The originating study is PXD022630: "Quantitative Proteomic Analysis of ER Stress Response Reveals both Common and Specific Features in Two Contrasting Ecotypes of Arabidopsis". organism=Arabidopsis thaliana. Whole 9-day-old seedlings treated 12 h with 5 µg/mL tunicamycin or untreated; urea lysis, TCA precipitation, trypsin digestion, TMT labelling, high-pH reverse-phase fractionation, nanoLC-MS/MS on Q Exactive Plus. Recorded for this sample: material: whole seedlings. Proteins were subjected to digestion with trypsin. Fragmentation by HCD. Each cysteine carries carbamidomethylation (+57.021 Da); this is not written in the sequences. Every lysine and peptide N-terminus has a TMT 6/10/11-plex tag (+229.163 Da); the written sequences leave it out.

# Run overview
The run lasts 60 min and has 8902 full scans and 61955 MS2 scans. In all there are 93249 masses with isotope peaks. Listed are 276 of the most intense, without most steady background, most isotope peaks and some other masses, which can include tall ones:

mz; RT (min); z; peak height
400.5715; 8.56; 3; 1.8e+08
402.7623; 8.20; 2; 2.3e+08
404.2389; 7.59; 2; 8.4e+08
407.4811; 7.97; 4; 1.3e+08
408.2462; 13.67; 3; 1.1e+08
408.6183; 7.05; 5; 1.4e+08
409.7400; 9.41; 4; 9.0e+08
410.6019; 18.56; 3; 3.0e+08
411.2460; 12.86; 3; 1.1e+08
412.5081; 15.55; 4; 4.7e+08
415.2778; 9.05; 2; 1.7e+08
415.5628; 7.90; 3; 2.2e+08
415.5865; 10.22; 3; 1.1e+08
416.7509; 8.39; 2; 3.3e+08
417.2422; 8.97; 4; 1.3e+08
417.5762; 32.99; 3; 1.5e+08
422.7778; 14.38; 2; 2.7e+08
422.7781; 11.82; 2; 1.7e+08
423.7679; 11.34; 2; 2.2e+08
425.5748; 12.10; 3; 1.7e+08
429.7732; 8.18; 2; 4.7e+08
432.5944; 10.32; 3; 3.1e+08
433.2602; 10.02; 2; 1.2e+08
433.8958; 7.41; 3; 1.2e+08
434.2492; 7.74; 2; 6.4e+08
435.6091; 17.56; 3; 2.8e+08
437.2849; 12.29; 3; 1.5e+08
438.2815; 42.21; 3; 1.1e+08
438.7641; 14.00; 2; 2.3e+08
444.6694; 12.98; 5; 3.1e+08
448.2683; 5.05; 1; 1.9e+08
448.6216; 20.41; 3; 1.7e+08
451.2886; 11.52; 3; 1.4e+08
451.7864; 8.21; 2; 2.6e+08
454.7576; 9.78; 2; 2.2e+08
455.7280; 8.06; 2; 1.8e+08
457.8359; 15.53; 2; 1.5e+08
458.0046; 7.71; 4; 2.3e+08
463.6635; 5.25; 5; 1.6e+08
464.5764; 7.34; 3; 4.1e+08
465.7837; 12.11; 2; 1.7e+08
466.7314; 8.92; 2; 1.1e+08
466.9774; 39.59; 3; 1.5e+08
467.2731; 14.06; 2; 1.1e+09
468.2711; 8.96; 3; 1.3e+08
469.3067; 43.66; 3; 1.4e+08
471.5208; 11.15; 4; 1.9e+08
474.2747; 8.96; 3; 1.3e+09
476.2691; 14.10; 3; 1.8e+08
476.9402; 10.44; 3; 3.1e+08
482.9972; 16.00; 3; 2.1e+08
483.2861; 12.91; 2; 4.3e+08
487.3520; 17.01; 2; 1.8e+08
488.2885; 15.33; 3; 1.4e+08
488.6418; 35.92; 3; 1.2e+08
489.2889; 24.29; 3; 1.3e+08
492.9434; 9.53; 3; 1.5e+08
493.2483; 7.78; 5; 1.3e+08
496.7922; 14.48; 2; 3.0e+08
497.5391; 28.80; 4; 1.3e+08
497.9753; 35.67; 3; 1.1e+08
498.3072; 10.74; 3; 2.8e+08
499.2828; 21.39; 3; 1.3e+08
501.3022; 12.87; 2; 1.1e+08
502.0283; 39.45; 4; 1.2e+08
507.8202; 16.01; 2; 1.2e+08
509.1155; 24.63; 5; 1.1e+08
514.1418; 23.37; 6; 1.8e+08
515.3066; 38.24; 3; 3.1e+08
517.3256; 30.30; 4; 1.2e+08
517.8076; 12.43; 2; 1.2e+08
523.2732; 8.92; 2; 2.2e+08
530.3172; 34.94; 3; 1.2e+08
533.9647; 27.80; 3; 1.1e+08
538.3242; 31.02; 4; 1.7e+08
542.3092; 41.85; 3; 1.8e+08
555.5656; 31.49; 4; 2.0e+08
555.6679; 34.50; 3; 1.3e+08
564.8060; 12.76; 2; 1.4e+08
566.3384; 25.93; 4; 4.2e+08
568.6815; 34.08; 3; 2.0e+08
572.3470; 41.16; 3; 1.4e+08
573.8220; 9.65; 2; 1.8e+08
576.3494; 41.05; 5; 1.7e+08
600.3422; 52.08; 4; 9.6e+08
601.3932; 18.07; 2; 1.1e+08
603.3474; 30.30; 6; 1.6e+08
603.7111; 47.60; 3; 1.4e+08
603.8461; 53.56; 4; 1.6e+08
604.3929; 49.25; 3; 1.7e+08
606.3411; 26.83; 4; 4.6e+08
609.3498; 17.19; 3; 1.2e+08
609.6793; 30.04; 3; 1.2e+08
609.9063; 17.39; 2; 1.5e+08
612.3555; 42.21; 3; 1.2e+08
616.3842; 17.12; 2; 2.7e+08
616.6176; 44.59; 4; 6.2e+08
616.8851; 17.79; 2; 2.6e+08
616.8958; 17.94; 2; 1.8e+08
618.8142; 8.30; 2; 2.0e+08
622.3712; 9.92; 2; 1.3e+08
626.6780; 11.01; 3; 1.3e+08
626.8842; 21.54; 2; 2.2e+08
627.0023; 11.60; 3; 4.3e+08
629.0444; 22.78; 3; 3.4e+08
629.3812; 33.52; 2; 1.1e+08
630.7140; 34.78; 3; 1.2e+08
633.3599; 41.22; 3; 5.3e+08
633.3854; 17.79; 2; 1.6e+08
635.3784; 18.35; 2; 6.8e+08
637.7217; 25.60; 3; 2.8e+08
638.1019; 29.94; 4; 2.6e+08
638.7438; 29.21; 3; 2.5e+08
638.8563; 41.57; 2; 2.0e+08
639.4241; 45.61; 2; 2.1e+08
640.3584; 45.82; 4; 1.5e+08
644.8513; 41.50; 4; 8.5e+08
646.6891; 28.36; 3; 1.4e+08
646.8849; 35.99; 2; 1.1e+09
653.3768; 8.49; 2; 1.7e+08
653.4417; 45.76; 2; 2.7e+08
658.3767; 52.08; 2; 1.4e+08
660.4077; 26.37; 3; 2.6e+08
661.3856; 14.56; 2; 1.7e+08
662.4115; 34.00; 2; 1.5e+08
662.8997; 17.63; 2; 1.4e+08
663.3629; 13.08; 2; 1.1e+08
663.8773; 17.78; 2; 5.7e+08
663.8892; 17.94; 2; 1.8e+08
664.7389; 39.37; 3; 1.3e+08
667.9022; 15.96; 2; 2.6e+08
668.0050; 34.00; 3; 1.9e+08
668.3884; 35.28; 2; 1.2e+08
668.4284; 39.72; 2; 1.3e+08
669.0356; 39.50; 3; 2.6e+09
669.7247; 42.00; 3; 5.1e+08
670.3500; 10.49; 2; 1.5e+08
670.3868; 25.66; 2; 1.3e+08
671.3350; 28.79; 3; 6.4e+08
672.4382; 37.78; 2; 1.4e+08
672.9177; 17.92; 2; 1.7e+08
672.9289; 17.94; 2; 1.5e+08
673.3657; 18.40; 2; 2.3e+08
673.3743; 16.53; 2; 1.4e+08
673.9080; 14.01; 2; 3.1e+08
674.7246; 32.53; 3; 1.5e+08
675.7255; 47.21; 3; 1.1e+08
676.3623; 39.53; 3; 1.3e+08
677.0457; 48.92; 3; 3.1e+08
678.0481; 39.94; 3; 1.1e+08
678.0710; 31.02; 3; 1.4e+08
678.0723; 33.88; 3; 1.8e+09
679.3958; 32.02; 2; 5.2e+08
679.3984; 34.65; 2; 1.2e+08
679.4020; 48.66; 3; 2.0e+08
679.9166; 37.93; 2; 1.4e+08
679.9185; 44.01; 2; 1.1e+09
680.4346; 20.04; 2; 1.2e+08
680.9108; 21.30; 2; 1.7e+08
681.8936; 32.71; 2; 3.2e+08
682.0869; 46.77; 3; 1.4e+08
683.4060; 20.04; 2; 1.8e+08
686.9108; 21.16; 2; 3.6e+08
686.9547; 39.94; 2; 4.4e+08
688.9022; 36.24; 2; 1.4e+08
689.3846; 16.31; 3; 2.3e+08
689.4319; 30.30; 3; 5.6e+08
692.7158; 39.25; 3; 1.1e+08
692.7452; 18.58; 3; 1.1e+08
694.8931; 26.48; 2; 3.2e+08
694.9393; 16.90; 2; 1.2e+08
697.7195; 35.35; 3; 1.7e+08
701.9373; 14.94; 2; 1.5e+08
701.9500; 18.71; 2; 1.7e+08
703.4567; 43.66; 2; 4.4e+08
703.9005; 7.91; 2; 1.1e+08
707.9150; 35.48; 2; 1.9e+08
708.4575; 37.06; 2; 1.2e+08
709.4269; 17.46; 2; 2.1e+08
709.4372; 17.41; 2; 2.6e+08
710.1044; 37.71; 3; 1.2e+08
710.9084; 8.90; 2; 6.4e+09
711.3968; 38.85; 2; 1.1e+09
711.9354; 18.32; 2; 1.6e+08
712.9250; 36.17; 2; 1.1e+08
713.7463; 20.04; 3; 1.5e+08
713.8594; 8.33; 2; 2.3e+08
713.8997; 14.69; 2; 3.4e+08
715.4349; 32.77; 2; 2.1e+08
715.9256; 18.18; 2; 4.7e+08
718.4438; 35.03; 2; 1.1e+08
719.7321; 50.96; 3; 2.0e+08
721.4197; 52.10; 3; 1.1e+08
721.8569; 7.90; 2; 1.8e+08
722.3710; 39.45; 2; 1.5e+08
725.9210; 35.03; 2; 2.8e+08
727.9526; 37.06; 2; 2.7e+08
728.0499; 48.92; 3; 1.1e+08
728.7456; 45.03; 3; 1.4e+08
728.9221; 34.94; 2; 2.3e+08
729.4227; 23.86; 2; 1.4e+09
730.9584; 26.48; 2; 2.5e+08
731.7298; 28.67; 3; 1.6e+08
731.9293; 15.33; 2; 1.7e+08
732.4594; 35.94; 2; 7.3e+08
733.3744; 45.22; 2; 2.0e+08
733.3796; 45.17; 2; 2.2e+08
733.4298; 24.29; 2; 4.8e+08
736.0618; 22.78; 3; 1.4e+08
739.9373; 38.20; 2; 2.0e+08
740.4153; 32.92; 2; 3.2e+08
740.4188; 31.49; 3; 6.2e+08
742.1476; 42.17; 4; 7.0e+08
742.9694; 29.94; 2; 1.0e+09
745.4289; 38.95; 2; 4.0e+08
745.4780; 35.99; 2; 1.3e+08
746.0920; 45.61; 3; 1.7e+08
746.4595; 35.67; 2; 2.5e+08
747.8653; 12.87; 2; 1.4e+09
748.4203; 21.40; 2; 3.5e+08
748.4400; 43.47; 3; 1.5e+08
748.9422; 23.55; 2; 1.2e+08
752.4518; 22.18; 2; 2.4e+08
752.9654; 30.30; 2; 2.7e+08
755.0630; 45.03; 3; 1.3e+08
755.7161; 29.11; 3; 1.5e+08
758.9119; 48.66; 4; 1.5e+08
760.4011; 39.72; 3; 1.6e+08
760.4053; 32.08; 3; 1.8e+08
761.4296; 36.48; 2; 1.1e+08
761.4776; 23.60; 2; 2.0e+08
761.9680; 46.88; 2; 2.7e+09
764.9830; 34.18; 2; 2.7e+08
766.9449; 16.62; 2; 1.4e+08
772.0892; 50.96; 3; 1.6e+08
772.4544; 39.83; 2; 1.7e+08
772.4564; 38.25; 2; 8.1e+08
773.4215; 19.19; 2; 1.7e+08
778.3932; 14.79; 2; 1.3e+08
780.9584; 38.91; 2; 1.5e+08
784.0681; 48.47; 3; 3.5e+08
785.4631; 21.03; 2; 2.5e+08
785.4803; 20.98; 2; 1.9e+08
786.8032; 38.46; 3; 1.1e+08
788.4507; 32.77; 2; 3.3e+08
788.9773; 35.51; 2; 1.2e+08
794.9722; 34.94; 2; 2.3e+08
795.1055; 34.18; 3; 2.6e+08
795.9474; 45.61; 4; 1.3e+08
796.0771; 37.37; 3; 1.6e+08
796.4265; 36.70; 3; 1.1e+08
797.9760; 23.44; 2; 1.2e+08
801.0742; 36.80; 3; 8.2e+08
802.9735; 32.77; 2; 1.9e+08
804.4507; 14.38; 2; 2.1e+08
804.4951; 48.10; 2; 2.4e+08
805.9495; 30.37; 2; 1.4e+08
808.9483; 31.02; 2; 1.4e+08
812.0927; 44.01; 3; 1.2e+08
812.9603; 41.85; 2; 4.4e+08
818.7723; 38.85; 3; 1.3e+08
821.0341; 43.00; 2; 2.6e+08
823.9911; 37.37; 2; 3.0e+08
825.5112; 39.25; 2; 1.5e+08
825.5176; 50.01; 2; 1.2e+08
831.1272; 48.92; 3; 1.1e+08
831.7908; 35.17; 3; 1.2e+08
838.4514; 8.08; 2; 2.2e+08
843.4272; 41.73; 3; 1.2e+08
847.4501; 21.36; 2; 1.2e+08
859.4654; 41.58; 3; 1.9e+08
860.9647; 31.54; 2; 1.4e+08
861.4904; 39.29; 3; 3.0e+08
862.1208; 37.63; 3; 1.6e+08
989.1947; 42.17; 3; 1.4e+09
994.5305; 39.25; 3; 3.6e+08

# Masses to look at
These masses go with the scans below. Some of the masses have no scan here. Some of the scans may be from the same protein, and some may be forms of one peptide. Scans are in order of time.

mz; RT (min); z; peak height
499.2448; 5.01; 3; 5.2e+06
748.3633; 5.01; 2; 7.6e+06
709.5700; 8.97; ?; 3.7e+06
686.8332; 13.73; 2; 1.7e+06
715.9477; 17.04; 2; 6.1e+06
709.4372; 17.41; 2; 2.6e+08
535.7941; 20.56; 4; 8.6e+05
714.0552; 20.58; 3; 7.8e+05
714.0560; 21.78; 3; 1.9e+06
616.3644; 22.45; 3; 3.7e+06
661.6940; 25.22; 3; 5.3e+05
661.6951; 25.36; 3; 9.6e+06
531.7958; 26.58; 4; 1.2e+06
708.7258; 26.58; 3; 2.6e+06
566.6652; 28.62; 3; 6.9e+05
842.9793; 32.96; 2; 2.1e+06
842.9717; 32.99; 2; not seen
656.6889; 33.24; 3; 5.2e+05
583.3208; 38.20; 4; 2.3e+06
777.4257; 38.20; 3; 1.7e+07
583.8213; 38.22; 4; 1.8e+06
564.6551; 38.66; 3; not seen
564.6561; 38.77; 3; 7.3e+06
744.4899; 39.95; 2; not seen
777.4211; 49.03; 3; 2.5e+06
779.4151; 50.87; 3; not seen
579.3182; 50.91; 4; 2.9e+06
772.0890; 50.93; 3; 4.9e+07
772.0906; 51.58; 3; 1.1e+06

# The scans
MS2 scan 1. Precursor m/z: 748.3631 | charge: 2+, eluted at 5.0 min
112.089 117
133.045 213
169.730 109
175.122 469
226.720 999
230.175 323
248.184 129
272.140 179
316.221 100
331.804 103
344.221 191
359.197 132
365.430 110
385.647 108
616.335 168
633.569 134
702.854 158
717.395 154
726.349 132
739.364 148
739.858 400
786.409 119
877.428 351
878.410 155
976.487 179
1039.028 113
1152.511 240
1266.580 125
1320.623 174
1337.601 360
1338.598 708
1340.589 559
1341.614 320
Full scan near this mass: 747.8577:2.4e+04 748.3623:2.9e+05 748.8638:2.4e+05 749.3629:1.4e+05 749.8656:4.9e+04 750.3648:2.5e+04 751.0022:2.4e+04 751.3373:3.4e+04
Shortlist:
#1 NSGQTCVCANR, 99%
Peak annotations: 112.089 is R-NH3 immonium, 133.045 is C(cam) immonium, 175.122 is y1, 230.175 is cleaved tag, 272.140 is y2-NH3, 316.221 is a1, 344.221 is b1, 616.335 is b4, 717.395 is b5, 739.364 is p-H2O^2+, 739.858 is p-NH3^2+, 877.428 is b6, 976.487 is b7, 1152.511 is y10

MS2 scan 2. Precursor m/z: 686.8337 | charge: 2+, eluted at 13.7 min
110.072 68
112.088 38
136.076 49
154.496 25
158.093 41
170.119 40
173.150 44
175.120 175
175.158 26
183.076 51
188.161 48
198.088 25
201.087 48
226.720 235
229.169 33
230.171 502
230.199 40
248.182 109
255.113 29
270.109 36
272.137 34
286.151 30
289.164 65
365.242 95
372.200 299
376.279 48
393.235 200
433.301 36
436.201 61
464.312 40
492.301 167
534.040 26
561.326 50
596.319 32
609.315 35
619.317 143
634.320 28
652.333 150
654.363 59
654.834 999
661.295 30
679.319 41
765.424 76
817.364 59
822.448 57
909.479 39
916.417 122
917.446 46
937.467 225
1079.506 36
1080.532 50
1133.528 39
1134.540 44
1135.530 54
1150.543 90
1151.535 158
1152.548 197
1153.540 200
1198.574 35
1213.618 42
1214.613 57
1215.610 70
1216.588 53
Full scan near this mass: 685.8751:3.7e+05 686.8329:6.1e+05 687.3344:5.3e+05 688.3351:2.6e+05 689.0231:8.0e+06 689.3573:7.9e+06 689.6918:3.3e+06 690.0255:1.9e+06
Shortlist:
#1 YVCLGDM[Oxidation]NR, 90%
Peak annotations: 112.088 is R-NH3 immonium, 136.076 is Y immonium, 158.093 is y1-NH3, 175.120 is y1, 230.171 is cleaved tag, 272.137 is y2-NH3, 289.164 is y2, 365.242 is a1, 372.200 is y3-CH4SO, 393.235 is b1, 436.201 is y3, 464.312 is a2, 492.301 is b2, 634.320 is b3-H2O, 652.333 is b3, 654.834 is p-CH4SO^2+, 765.424 is b4, 817.364 is y7-CH4SO, 822.448 is b5, 909.479 is a6, 937.467 is b6, 1134.540 is b8-CH4SO, 1135.530 is b8-CH4SO M+1, 1198.574 is b8

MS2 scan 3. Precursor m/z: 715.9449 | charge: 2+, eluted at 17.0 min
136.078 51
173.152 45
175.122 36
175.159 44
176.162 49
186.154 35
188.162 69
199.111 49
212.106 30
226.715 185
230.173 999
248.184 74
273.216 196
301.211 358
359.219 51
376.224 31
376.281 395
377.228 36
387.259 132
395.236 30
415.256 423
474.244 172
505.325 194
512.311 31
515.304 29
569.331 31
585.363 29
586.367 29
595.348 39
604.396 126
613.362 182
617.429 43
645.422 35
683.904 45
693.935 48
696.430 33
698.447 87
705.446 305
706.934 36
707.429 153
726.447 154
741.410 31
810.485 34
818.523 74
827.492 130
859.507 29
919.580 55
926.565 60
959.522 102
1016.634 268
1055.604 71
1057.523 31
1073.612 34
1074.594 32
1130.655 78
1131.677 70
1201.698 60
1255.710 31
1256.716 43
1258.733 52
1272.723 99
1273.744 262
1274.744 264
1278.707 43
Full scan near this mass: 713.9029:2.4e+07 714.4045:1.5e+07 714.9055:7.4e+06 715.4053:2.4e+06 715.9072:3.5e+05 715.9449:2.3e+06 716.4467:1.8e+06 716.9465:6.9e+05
Shortlist:
#1 ANPTITVEK, 99%
Peak annotations: 199.111 is int(PT), 212.106 is int(NP), 230.173 is cleaved tag, 273.216 is a1, 301.211 is b1, 376.281 is y1, 387.259 is a2, 415.256 is b2, 505.325 is y2, 512.311 is b3, 585.363 is a4, 595.348 is b4-H2O, 604.396 is y3, 613.362 is b4, 698.447 is a5, 705.446 is y4, 706.934 is p-H2O^2+, 707.429 is p-NH3^2+, 726.447 is b5, 818.523 is y5, 827.492 is b6, 919.580 is y6, 926.565 is b7, 1016.634 is y7, 1055.604 is b8

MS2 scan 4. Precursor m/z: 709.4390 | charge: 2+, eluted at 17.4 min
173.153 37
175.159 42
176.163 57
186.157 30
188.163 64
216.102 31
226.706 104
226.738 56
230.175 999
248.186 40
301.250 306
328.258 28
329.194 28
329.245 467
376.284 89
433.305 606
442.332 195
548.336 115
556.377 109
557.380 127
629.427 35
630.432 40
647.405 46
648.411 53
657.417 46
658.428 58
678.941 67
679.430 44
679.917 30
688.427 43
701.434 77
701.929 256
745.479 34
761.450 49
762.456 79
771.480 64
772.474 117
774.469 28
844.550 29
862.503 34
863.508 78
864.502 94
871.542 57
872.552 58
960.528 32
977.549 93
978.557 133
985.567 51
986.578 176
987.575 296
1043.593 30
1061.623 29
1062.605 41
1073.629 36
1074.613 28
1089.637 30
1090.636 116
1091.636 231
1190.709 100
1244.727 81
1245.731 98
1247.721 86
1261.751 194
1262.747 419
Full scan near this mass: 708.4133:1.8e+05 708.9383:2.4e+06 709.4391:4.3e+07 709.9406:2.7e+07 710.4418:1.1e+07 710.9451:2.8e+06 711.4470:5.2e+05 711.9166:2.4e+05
Shortlist:
#1 VLNTNVDGK, 99%
Peak annotations: 230.175 is cleaved tag, 301.250 is a1, 329.194 is int(LNT), 329.245 is b1, 376.284 is y1, 433.305 is y2, 442.332 is b2, 548.336 is y3, 556.377 is b3, 647.405 is y4, 761.450 is y5, 771.480 is b5, 862.503 is y6, 985.567 is b7, 1089.637 is y8

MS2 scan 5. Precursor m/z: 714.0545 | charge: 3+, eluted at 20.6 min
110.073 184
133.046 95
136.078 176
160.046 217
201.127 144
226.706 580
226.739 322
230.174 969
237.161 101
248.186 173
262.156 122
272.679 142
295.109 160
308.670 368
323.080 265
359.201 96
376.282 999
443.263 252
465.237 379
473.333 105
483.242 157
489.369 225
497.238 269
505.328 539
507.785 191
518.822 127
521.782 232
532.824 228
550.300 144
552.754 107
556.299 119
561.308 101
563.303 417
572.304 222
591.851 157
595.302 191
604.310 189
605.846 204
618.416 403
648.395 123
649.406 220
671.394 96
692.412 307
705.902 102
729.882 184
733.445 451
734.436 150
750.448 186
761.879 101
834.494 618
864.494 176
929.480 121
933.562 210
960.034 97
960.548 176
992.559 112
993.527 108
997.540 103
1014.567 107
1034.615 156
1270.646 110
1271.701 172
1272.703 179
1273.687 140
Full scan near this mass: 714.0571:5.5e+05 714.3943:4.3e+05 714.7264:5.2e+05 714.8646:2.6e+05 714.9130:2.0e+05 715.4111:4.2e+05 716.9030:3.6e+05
Shortlist:
#1 RN[Deamidated]DTM[Oxidation]ELTVTDIEK, 95%
Peak annotations: 230.174 is cleaved tag, 308.670 is b3^2+, 359.201 is b4^2+, 376.282 is y1, 443.263 is int(ELTV), 497.238 is b6^2+, 505.328 is y2, 595.302 is b8-H2O^2+, 604.310 is b8^2+, 618.416 is y3, 733.445 is y4, 761.879 is b11^2+, 834.494 is y5, 929.480 is b6-CH4SO, 933.562 is y6, 1034.615 is y7

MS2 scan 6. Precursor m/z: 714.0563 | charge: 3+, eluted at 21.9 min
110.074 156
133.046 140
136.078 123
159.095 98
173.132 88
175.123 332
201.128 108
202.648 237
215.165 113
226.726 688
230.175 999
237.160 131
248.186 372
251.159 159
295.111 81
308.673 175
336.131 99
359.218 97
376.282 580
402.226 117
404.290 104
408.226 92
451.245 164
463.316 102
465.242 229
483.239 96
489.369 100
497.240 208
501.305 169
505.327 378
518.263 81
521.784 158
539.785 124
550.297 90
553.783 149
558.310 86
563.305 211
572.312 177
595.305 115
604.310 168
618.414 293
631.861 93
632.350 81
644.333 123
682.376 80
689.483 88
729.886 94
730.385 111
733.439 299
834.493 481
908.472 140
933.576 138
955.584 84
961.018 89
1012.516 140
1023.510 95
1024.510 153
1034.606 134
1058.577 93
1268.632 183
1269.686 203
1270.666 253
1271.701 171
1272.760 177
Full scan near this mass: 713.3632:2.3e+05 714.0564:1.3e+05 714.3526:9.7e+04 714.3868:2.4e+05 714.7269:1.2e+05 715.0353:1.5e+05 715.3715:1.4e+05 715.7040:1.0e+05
The same precursor as scan 5. The peaks in common include scan 5's b8^2+, y1, y2, y3, y4, y5, y6 and y7.
Shortlist:
#1 RN[Deamidated]DTM[Oxidation]ELTVTDIEK, 99%
Peak annotations: 230.175 is cleaved tag, 251.159 is b2^2+, 308.673 is b3^2+, 376.282 is y1, 497.240 is b6^2+, 501.305 is b2, 505.327 is y2, 553.783 is b7^2+, 595.305 is b8-H2O^2+, 604.310 is b8^2+, 618.414 is y3, 733.439 is y4, 834.493 is y5, 933.576 is y6, 1034.606 is y7

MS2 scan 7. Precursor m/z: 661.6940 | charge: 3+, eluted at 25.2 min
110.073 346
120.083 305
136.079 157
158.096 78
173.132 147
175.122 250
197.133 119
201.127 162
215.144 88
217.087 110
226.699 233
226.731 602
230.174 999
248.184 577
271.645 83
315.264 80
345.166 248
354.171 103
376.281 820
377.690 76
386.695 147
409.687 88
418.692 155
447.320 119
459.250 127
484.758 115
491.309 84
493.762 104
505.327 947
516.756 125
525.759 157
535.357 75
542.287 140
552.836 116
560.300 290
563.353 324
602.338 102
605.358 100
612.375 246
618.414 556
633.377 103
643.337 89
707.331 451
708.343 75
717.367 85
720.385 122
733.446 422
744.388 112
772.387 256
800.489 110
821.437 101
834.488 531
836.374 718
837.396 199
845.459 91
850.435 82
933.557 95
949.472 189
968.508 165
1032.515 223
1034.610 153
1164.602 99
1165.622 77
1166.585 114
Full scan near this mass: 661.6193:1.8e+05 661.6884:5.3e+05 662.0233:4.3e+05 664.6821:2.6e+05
Relative to scan 5, this peptide measures about 157.08 Da lighter. Shared peaks include that scan's y1, y2, y3, y4, y5, y6 and y7.
Shortlist:
#1 NDTM[Oxidation]ELTVTDIEK, 99%
Peak annotations: 230.174 is cleaved tag, 376.281 is y1, 459.250 is b2, 505.327 is y2, 542.287 is b3-H2O, 560.300 is b3, 618.414 is y3, 643.337 is b4-CH4SO, 707.331 is b4, 708.343 is b4 M+1, 733.446 is y4, 772.387 is b5-CH4SO, 834.488 is y5, 836.374 is b5, 933.557 is y6, 949.472 is b6, 1032.515 is b7-H2O, 1034.610 is y7

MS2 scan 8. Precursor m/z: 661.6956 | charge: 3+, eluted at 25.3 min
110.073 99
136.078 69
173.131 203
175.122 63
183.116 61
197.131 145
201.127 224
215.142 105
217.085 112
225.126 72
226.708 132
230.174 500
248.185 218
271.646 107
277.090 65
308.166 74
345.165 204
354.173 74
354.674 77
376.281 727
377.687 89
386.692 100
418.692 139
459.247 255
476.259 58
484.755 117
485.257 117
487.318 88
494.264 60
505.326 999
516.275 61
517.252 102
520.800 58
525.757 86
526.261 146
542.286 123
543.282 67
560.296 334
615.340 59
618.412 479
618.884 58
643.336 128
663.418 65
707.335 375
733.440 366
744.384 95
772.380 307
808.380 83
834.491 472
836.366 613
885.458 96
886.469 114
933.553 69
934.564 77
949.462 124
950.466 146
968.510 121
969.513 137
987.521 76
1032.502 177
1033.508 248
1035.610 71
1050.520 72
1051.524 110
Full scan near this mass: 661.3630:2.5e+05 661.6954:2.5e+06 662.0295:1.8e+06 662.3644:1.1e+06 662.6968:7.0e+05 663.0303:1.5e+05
Same precursor as scan 7 and at about the same time. Recurring here: that scan's b4, b6, y1, y2, y3, y4, y5 and y6.
Shortlist:
#1 NDTM[Oxidation]ELTVTDIEK, 99%
Peak annotations: 173.131 is int(TV-CO), 183.116 is int(TV-H2O), 197.131 is int(LT-H2O), 201.127 is int(TV), 215.142 is int(LT), 217.085 is int(DT), 230.174 is cleaved tag, 277.090 is int(M[Oxidation]E), 376.281 is y1, 459.247 is b2, 487.318 is y2-H2O, 505.326 is y2, 542.286 is b3-H2O, 543.282 is b3-H2O M+1, 560.296 is b3, 618.412 is y3, 643.336 is b4-CH4SO, 707.335 is b4, 733.440 is y4, 772.380 is b5-CH4SO, 834.491 is y5, 885.458 is b6-CH4SO, 933.553 is y6, 934.564 is y6 M+1, 949.462 is b6, 950.466 is b6 M+1, 1032.502 is b7-H2O, 1050.520 is b7

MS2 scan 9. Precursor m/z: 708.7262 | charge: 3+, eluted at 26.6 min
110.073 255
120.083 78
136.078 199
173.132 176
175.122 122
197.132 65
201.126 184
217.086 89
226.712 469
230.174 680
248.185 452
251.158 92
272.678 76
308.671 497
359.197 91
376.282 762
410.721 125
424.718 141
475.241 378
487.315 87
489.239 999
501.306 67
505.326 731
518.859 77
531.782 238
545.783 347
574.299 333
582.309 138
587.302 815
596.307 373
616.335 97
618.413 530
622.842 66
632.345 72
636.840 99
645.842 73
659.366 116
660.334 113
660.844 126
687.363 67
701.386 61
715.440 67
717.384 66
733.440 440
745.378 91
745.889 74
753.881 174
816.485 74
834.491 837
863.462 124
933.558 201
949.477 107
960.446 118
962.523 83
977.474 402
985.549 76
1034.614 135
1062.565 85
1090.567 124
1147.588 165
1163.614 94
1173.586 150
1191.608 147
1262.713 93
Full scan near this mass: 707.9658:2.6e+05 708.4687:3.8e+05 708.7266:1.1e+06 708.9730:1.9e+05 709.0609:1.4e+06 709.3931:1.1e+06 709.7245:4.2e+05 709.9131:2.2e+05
Against scan 5, the neutral mass is about 15.98 Da lighter. The peaks in common include scan 5's b4^2+, y1, y2, y3, y4, y5, y6 and y7. Shifted by that mass, divided by the ion's charge: scan 5's b6^2+ to 489.239, b8^2+ to 596.307, b11^2+ to 753.881.
Shortlist:
#1 RN[Deamidated]DTMELTVTDIEK, 99%
Peak annotations: 173.132 is int(TV-CO), 201.126 is int(TV), 217.086 is int(DT), 230.174 is cleaved tag, 251.158 is b2^2+, 308.671 is b3^2+, 359.197 is b4^2+, 376.282 is y1, 424.718 is b5^2+, 487.315 is y2-H2O, 489.239 is b6^2+, 501.306 is b2, 505.326 is y2, 545.783 is b7^2+, 587.302 is b8-H2O^2+, 596.307 is b8^2+, 616.335 is b3, 618.413 is y3, 636.840 is b9-H2O^2+, 645.842 is b9^2+, 687.363 is b10-H2O^2+, 715.440 is y4-H2O, 717.384 is b4, 733.440 is y4, 753.881 is b11^2+, 816.485 is y5-H2O, 834.491 is y5, 933.558 is y6, 949.477 is a6, 960.446 is b6-NH3, 977.474 is b6, 1034.614 is y7, 1062.565 is a7, 1090.567 is b7, 1163.614 is a8, 1173.586 is b8-H2O, 1191.608 is b8

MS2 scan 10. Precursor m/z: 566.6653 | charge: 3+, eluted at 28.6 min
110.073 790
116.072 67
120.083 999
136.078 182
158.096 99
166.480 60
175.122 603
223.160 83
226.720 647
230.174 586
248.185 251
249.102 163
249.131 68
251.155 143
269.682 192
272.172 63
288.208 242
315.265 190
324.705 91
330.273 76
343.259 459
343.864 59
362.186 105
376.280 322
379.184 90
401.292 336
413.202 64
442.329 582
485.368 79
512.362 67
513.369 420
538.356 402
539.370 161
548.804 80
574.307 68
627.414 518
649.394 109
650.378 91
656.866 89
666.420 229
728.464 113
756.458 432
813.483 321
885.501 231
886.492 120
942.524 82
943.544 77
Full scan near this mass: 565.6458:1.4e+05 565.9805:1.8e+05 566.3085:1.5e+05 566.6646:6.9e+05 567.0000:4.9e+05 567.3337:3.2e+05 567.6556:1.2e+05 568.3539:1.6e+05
Shortlist:
#1 LVANEEFQHILR, 99%
Peak annotations: 110.073 is H immonium, 120.083 is F immonium, 158.096 is y1-NH3, 175.122 is y1, 223.160 is int(HI-CO), 230.174 is cleaved tag, 251.155 is int(HI), 269.682 is y4^2+, 288.208 is y2, 315.265 is a1, 343.259 is b1, 401.292 is y3, 413.202 is int(FQH), 442.329 is b2, 485.368 is a3, 513.369 is b3, 538.356 is y4, 627.414 is b4, 649.394 is y5-NH3, 666.420 is y5, 728.464 is a5, 756.458 is b5, 813.483 is y6, 885.501 is b6, 886.492 is b6 M+1, 942.524 is y7

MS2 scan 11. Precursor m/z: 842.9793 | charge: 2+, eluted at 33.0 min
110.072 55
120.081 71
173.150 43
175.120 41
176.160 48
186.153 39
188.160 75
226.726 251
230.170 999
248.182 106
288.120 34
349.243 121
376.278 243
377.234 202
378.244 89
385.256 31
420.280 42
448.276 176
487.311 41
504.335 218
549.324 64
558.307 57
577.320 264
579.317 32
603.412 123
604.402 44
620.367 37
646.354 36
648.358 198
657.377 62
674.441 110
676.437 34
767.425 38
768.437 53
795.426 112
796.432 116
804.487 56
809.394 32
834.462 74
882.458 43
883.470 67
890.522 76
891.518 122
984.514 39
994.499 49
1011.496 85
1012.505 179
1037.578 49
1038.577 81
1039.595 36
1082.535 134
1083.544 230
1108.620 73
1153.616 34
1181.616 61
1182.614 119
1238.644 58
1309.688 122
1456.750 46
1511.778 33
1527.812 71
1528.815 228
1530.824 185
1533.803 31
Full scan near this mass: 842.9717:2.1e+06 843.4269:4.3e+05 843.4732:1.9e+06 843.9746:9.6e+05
Shortlist:
#1 FAEAFSEAVQK, 99%
Peak annotations: 120.081 is F immonium, 230.170 is cleaved tag, 288.120 is int(SEA), 349.243 is a1, 376.278 is y1, 377.234 is b1, 378.244 is b1 M+1, 420.280 is a2, 448.276 is b2, 487.311 is y2-NH3, 504.335 is y2, 549.324 is a3, 577.320 is b3, 603.412 is y3, 620.367 is a4, 648.358 is b4, 674.441 is y4, 767.425 is a5, 795.426 is b5, 796.432 is b5 M+1, 834.462 is p-NH3^2+, 882.458 is b6, 890.522 is y6, 1011.496 is b7, 1037.578 is y7, 1082.535 is b8, 1108.620 is y8, 1153.616 is a9, 1181.616 is b9

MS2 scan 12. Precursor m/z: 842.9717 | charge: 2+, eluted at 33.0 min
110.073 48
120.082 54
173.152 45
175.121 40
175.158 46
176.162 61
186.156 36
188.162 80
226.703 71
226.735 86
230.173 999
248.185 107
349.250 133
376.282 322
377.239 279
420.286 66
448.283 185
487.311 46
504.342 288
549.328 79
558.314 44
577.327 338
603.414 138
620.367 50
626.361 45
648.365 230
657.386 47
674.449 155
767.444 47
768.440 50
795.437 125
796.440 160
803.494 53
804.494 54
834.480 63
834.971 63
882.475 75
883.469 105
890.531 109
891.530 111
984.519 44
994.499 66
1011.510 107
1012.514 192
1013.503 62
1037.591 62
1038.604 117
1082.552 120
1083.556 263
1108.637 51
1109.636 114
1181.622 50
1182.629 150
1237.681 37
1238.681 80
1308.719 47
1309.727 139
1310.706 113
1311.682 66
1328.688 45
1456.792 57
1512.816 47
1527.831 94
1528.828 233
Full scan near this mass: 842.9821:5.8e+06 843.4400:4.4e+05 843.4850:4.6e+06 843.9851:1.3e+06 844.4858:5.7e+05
Same precursor as scan 11 and at about the same time. The peaks in common include scan 11's b9, y1, y2, y3, y4, y6, y7 and y8.
Shortlist:
#1 FAEAFSEAVQK, 90%
Peak annotations: 120.082 is F immonium, 230.173 is cleaved tag, 349.250 is a1, 376.282 is y1, 420.286 is a2, 448.283 is b2, 487.311 is y2-NH3, 504.342 is y2, 549.328 is a3, 577.327 is b3, 603.414 is y3, 620.367 is a4, 648.365 is b4, 674.449 is y4, 767.444 is a5, 795.437 is b5, 803.494 is y5, 804.494 is y5 M+1, 882.475 is b6, 890.531 is y6, 891.530 is y6 M+1, 1011.510 is b7, 1037.591 is y7, 1082.552 is b8, 1108.637 is y8, 1181.622 is b9, 1237.681 is y9, 1308.719 is y10

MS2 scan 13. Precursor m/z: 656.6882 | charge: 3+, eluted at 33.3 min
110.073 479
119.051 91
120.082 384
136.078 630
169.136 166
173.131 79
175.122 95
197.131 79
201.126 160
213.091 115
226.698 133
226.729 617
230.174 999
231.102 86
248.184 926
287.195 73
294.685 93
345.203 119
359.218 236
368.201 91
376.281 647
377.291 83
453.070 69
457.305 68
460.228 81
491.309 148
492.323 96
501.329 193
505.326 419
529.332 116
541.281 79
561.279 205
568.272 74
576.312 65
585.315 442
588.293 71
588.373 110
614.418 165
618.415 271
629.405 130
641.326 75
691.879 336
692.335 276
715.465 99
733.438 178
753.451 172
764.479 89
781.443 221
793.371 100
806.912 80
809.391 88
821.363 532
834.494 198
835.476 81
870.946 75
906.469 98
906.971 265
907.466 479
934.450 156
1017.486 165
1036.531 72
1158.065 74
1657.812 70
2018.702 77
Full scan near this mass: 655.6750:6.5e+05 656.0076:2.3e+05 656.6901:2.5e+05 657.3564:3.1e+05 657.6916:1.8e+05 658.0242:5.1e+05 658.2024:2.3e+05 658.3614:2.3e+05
Compared with scan 9, the neutral mass is about 156.11 Da lighter. Shared peaks include scan 9's y1, y2, y3, y4 and y5. Shifted by that mass: that scan's b3 to 460.228 (b2 here), b4 to 561.279 (b3 here), b6 to 821.363 (b5 here), b7 to 934.450 (b6 here).
Shortlist:
#1 N[Deamidated]DTMELTVTDIEK, 99%
Peak annotations: 230.174 is cleaved tag, 345.203 is b1, 376.281 is y1, 377.291 is y1 M+1, 460.228 is b2, 505.326 is y2, 561.279 is b3, 618.415 is y3, 692.335 is b4, 733.438 is y4, 793.371 is a5, 821.363 is b5, 834.494 is y5, 934.450 is b6, 1017.486 is b7-H2O

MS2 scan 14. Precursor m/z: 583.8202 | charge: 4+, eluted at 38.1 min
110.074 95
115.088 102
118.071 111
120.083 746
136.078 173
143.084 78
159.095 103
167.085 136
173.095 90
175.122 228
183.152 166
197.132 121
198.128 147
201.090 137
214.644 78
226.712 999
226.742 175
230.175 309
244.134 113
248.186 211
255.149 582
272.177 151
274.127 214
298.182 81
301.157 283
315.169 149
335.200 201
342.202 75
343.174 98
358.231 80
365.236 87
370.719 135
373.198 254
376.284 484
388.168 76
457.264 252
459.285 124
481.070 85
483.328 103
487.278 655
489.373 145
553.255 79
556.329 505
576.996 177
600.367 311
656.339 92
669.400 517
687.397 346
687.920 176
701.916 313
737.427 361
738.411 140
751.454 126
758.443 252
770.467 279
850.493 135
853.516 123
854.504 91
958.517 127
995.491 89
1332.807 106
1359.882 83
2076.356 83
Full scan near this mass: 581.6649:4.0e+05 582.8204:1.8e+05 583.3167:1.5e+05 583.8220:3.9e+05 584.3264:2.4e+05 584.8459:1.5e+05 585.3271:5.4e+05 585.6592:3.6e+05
Shortlist:
#1 AGELSAAEIDNLM[Oxidation]TIVANPR with an M+2 precursor, 85%
#2 AGELSAAEIDN[Deamidated]LM[Oxidation]TIVANPR with an M+1 precursor, 15%
Deamidation and a 13C precursor both add about 1 Da.
Peak annotations under the best match: 175.122 is y1, 230.175 is cleaved tag, 255.149 is y2-NH3, 272.177 is y2, 358.231 is b2, 457.264 is y4, 459.285 is a3, 487.278 is b3, 556.329 is y5, 600.367 is b4, 687.397 is b5, 758.443 is b6, 770.467 is y7, 958.517 is b8

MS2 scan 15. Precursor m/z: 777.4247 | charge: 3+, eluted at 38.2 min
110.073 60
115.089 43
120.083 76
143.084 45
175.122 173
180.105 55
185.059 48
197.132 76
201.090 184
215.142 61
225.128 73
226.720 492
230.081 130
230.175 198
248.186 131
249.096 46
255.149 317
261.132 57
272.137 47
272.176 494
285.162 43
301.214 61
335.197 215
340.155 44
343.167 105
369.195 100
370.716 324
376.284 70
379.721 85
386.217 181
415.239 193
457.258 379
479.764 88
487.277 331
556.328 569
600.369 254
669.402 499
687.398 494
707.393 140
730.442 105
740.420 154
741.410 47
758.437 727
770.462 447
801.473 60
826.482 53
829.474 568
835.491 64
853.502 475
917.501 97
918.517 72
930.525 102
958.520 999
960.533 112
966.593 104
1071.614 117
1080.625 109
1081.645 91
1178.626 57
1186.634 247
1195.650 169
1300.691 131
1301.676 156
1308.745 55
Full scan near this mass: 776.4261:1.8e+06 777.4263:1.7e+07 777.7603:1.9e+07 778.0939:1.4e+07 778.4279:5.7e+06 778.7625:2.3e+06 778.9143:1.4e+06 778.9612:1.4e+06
Shortlist:
#1 AGELSAAEIDNLM[Oxidation]TIVANPR, 99%
Peak annotations: 115.089 is int(AA-CO), 143.084 is int(AA), 175.122 is y1, 197.132 is int(TI-H2O), 201.090 is int(AE), 215.142 is int(TI), 230.081 is int(DN), 230.175 is cleaved tag, 249.096 is int(M[Oxidation]T), 255.149 is y2-NH3, 261.132 is int(LM[Oxidation]), 272.176 is y2, 285.162 is int(VAN), 301.214 is b1, 343.167 is int(IDN), 369.195 is y3-NH3, 386.217 is y3, 457.258 is y4, 487.277 is b3, 556.328 is y5, 600.369 is b4, 687.398 is b5, 730.442 is a6, 740.420 is b6-H2O, 758.437 is b6, 770.462 is y7, 801.473 is a7, 829.474 is b7, 853.502 is y8-CH4SO, 917.501 is y8, 918.517 is y8 M+1, 930.525 is a8, 958.520 is b8, 966.593 is y9-CH4SO, 1071.614 is b9, 1080.625 is y10-CH4SO, 1081.645 is y10-CH4SO M+1, 1186.634 is b10, 1195.650 is y11-CH4SO, 1300.691 is b11, 1301.676 is b11 M+1, 1308.745 is y12-CH4SO

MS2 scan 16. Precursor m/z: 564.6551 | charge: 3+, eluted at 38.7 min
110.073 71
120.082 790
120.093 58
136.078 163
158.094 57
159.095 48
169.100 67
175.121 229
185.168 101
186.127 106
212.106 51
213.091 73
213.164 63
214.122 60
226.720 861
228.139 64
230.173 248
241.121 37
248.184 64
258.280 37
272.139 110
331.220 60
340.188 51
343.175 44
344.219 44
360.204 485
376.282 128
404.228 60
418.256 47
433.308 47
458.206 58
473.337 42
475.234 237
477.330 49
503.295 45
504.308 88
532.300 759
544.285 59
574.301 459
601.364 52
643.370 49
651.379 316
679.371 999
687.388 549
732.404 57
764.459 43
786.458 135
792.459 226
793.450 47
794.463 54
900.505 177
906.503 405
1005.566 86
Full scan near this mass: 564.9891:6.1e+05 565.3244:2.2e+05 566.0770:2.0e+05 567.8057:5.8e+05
Shortlist:
#1 TSNFLNVLVDANR, 99%
Peak annotations: 120.082 is F immonium, 158.094 is y1-NH3, 175.121 is y1, 185.168 is int(VL-CO), 186.127 is int(NV-CO), 213.164 is int(VL), 214.122 is int(NV), 228.139 is int(LN), 230.173 is cleaved tag, 272.139 is y2-NH3, 331.220 is b1, 343.175 is y3-NH3, 360.204 is y3, 418.256 is b2, 458.206 is y4-NH3, 475.234 is y4, 504.308 is a3, 532.300 is b3, 574.301 is y5, 651.379 is a4, 679.371 is b4, 687.388 is y6, 764.459 is a5, 786.458 is y7, 792.459 is b5, 793.450 is b5 M+1, 900.505 is y8, 906.503 is b6, 1005.566 is b7

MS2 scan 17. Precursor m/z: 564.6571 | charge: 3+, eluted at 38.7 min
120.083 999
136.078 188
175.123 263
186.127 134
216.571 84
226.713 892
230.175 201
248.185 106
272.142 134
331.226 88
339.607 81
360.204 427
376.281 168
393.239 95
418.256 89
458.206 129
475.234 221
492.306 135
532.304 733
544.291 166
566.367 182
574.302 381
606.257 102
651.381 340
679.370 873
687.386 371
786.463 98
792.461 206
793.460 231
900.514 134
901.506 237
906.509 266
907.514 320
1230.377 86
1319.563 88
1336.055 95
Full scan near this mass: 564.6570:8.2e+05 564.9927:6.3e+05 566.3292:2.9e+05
Same precursor as scan 16 and at about the same time. Shared peaks include scan 16's b6, y1, y3, y4, y5, y6, y7 and y8.
Shortlist:
#1 TSNFLNVLVDANR, 99%
Peak annotations: 120.083 is F immonium, 175.123 is y1, 230.175 is cleaved tag, 272.142 is y2-NH3, 331.226 is b1, 360.204 is y3, 418.256 is b2, 458.206 is y4-NH3, 475.234 is y4, 532.304 is b3, 574.302 is y5, 651.381 is a4, 679.370 is b4, 687.386 is y6, 786.463 is y7, 792.461 is b5, 900.514 is y8, 906.509 is b6

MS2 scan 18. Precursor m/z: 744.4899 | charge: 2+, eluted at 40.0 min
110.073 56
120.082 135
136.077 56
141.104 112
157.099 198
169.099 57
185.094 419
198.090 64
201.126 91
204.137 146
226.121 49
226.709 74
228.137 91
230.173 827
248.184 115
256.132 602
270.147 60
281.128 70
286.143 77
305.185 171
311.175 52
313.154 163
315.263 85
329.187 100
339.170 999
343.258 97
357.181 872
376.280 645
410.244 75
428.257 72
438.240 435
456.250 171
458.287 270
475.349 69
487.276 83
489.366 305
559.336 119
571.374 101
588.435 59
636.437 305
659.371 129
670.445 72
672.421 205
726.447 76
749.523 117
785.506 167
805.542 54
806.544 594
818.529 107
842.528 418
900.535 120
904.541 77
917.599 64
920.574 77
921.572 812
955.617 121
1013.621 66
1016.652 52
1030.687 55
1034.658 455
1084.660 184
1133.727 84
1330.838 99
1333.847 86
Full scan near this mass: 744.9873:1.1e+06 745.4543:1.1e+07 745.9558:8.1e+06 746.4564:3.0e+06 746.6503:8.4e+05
Shortlist:
#1 IN[Deamidated]IVTEIVK, 90%
Peak annotations: 230.173 is cleaved tag, 315.263 is a1, 343.258 is b1, 376.280 is y1, 458.287 is b2, 475.349 is y2, 571.374 is b3, 588.435 is y3, 670.445 is b4, 818.529 is y5, 900.535 is b6, 917.599 is y6, 1013.621 is b7, 1030.687 is y7

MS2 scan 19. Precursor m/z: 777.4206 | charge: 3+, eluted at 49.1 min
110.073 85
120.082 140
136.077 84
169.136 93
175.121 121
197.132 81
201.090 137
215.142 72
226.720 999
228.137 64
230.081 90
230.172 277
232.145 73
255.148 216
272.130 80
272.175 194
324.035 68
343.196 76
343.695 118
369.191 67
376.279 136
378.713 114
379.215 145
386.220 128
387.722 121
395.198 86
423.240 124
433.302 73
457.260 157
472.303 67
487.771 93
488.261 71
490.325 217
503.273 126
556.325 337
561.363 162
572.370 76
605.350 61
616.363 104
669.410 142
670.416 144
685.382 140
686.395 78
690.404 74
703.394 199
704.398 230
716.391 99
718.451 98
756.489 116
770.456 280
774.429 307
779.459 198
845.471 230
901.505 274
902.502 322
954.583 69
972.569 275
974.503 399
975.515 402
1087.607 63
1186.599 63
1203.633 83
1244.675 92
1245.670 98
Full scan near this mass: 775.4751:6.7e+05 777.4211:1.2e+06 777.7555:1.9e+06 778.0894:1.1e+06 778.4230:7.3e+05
Shortlist:
#1 SGELSAAEIDNLMTIVANPR, 99%
Peak annotations: 175.121 is y1, 230.172 is cleaved tag, 255.148 is y2-NH3, 272.130 is int(AAE), 272.175 is y2, 369.191 is y3-NH3, 386.220 is y3, 457.260 is y4, 503.273 is b3, 556.325 is y5, 616.363 is b4, 669.410 is y6, 685.382 is b5-H2O, 686.395 is b5-H2O M+1, 703.394 is b5, 770.456 is y7, 774.429 is b6, 845.471 is b7, 901.505 is y8, 974.503 is b8, 975.515 is b8 M+1, 1087.607 is b9

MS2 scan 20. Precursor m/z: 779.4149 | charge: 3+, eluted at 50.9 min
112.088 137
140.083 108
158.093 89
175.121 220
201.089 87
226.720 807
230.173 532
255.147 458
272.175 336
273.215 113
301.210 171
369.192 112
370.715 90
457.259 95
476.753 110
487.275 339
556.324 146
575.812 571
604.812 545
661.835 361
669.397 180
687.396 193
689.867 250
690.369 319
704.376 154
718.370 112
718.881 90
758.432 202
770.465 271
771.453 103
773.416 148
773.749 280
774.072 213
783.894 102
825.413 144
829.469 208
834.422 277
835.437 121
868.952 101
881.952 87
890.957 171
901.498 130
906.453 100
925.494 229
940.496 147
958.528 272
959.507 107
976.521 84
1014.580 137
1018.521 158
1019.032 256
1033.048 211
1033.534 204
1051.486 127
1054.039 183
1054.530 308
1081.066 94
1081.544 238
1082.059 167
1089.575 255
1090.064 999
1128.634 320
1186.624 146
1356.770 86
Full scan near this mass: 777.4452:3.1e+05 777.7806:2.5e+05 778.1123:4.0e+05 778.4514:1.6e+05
Compared with scan 15, this peptide measures about 5.97 Da heavier. Recurring here: scan 15's b6, b7, b8, y1, y2, y4, y5 and y7.
Shortlist:
#1 AGELSAAEIDNLMTIVANPR and a sodium ion in place of a proton (+21.982 Da), position not fixed by the fragments, 90%
Peak annotations: 112.088 is R-NH3 immonium, 158.093 is y1-NH3, 175.121 is y1, 230.173 is cleaved tag, 255.147 is y2-NH3, 272.175 is y2, 273.215 is a1, 301.210 is b1, 369.192 is y3-NH3, 457.259 is y4, 487.275 is b3, 556.324 is y5, 687.396 is b5, 689.867 is y12^2+, 690.369 is y12^2+ M+1, 758.432 is b6, 770.465 is y7, 773.416 is p-H2O^3+, 773.749 is p-NH3^3+, 774.072 is p-NH3^3+ M+1, 825.413 is y15^2+, 829.469 is b7, 868.952 is y16^2+, 901.498 is y8, 925.494 is y17^2+, 940.496 is b8-H2O, 958.528 is b8, 1014.580 is y9, 1018.521 is y19^2+, 1019.032 is y19^2+ M+1, 1128.634 is y10

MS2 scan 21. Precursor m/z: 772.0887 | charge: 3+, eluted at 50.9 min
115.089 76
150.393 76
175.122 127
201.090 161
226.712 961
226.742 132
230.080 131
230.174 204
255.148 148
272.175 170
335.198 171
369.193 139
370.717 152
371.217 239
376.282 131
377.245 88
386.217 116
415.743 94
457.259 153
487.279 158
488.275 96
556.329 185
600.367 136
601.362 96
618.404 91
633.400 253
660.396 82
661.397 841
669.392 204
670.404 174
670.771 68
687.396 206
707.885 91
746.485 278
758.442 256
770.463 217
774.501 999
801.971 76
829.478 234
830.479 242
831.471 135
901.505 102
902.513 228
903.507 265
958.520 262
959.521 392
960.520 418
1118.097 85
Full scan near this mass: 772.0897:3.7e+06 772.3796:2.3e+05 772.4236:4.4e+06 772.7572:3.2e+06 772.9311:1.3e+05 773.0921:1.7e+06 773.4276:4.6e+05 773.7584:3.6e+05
Against scan 15, the neutral mass is about 16.01 Da lighter. Shared peaks include that scan's b7, b8, y1, y2, y3, y4, y5 and y7. Moved by the same mass: scan 15's y8 to 901.505.
Shortlist:
#1 AGELSAAEIDNLMTIVANPR, 99%
Peak annotations: 175.122 is y1, 230.174 is cleaved tag, 255.148 is y2-NH3, 272.175 is y2, 369.193 is y3-NH3, 386.217 is y3, 457.259 is y4, 487.279 is b3, 488.275 is b3 M+1, 556.329 is y5, 600.367 is b4, 601.362 is b4 M+1, 687.396 is b5, 758.442 is b6, 770.463 is y7, 829.478 is b7, 830.479 is b7 M+1, 831.471 is b7 M+2, 901.505 is y8, 958.520 is b8

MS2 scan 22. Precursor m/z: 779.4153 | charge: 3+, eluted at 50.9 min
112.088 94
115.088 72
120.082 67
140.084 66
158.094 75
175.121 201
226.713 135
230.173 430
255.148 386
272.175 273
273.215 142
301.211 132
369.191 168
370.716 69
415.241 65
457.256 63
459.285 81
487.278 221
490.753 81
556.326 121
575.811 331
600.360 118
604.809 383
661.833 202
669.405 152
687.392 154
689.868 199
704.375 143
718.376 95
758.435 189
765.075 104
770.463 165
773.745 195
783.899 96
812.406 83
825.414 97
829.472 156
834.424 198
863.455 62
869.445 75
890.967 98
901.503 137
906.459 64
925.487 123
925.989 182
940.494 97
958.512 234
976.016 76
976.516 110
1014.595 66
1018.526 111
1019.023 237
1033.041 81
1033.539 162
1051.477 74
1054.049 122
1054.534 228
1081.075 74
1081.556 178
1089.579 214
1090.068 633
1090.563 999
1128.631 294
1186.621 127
Shortlist: not identified

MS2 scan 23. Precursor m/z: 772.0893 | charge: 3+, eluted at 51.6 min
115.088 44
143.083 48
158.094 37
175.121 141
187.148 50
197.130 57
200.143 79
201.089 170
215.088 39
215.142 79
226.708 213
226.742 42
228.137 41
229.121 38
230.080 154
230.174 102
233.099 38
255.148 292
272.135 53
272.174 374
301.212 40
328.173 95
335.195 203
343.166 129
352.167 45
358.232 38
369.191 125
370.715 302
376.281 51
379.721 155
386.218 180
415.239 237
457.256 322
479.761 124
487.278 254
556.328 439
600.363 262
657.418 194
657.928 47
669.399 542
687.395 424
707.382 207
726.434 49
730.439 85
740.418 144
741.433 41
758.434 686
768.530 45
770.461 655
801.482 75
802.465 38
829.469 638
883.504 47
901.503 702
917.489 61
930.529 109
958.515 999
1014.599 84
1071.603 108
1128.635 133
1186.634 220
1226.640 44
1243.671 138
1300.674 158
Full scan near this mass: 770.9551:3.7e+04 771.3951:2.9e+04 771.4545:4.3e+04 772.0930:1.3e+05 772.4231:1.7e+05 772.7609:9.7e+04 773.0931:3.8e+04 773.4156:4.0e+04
The same precursor as scan 21. The peaks in common include scan 21's b8, y1, y2, y3, y4, y5, y7 and y8.
Shortlist:
#1 AGELSAAEIDNLMTIVANPR, 99%
Peak annotations: 115.088 is int(AA-CO), 143.083 is int(AA), 158.094 is y1-NH3, 175.121 is y1, 187.148 is int(TI-CO), 197.130 is int(TI-H2O), 200.143 is int(NL-CO), 201.089 is int(AE), 215.088 is int(MT-H2O), 215.142 is int(TI), 228.137 is int(NL), 229.121 is int(ID), 230.080 is int(DN), 230.174 is cleaved tag, 233.099 is int(MT), 255.148 is y2-NH3, 272.174 is y2, 301.212 is b1, 343.166 is int(IDN), 358.232 is b2, 369.191 is y3-NH3, 386.218 is y3, 457.256 is y4, 487.278 is b3, 556.328 is y5, 600.363 is b4, 687.395 is b5, 730.439 is a6, 740.418 is b6-H2O, 741.433 is b6-H2O M+1, 758.434 is b6, 770.461 is y7, 801.482 is a7, 829.469 is b7, 883.504 is y8-H2O, 901.503 is y8, 930.529 is a8, 958.515 is b8, 1014.599 is y9, 1071.603 is b9, 1128.635 is y10, 1186.634 is b10, 1226.640 is y11-NH3, 1243.671 is y11, 1300.674 is b11

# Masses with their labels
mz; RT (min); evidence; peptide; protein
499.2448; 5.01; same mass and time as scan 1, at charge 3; NSGQTCVCANR; ALDH5F1
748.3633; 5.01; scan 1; NSGQTCVCANR; ALDH5F1
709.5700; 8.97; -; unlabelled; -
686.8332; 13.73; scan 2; YVCLGDM[Oxidation]NR; ALDH5F1
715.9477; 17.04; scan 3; ANPTITVEK; ATPD
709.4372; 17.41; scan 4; VLNTNVDGK; RPS18A
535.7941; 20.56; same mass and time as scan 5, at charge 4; RN[Deamidated]DTM[Oxidation]ELTVTDIEK; ATPD
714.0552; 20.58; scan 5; RN[Deamidated]DTM[Oxidation]ELTVTDIEK; ATPD
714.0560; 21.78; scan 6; RN[Deamidated]DTM[Oxidation]ELTVTDIEK; ATPD
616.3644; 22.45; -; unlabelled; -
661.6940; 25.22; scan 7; NDTM[Oxidation]ELTVTDIEK; ATPD
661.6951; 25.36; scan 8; NDTM[Oxidation]ELTVTDIEK; ATPD
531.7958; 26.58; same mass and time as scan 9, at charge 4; RN[Deamidated]DTMELTVTDIEK; ATPD
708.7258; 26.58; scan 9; RN[Deamidated]DTMELTVTDIEK; ATPD
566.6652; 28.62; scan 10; LVANEEFQHILR; RPS18A
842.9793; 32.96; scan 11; FAEAFSEAVQK; ALDH5F1
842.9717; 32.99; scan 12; FAEAFSEAVQK; ALDH5F1
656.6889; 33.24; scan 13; N[Deamidated]DTMELTVTDIEK; ATPD
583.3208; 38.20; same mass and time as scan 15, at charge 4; AGELSAAEIDNLM[Oxidation]TIVANPR; RPS18A
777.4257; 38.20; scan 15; AGELSAAEIDNLM[Oxidation]TIVANPR; RPS18A
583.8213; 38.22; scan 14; AGELSAAEIDNLM[Oxidation]TIVANPR with an M+2 precursor; RPS18A
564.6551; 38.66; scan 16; TSNFLNVLVDANR; ATPD
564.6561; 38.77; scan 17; TSNFLNVLVDANR; ATPD
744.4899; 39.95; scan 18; IN[Deamidated]IVTEIVK; ATPD
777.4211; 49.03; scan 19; SGELSAAEIDNLMTIVANPR; a variant or close relative of RPS18A
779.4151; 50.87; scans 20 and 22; AGELSAAEIDNLMTIVANPR, carrying a sodium ion in place of a proton (+21.982 Da) at an undetermined site; RPS18A
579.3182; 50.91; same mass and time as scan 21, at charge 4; AGELSAAEIDNLMTIVANPR; RPS18A
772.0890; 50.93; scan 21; AGELSAAEIDNLMTIVANPR; RPS18A
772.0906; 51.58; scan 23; AGELSAAEIDNLMTIVANPR; RPS18A

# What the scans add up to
- Scans 1, 2, 11 and 12: 3 peptides of Succinate-semialdehyde dehydrogenase, mitochondrial (ALDH5F1, Q9SAK4). These scans cover residues 326-336, 347-357 and 519-527 of its 528 residues.
- Scans 3, 5, 6, 7, 8, 9, 13, 16, 17 and 18: 5 peptides of ATP synthase subunit delta, chloroplastic (ATPD, Q9SSS9). These scans cover residues 65-78, 93-101 and 119-140 of its 234 residues.
- Scans 4, 10, 14, 15, 19, 20, 21 and 23: 4 peptides of Small ribosomal subunit protein uS13z/uS13y/uS13x (RPS18A, P34788) or of its close relatives.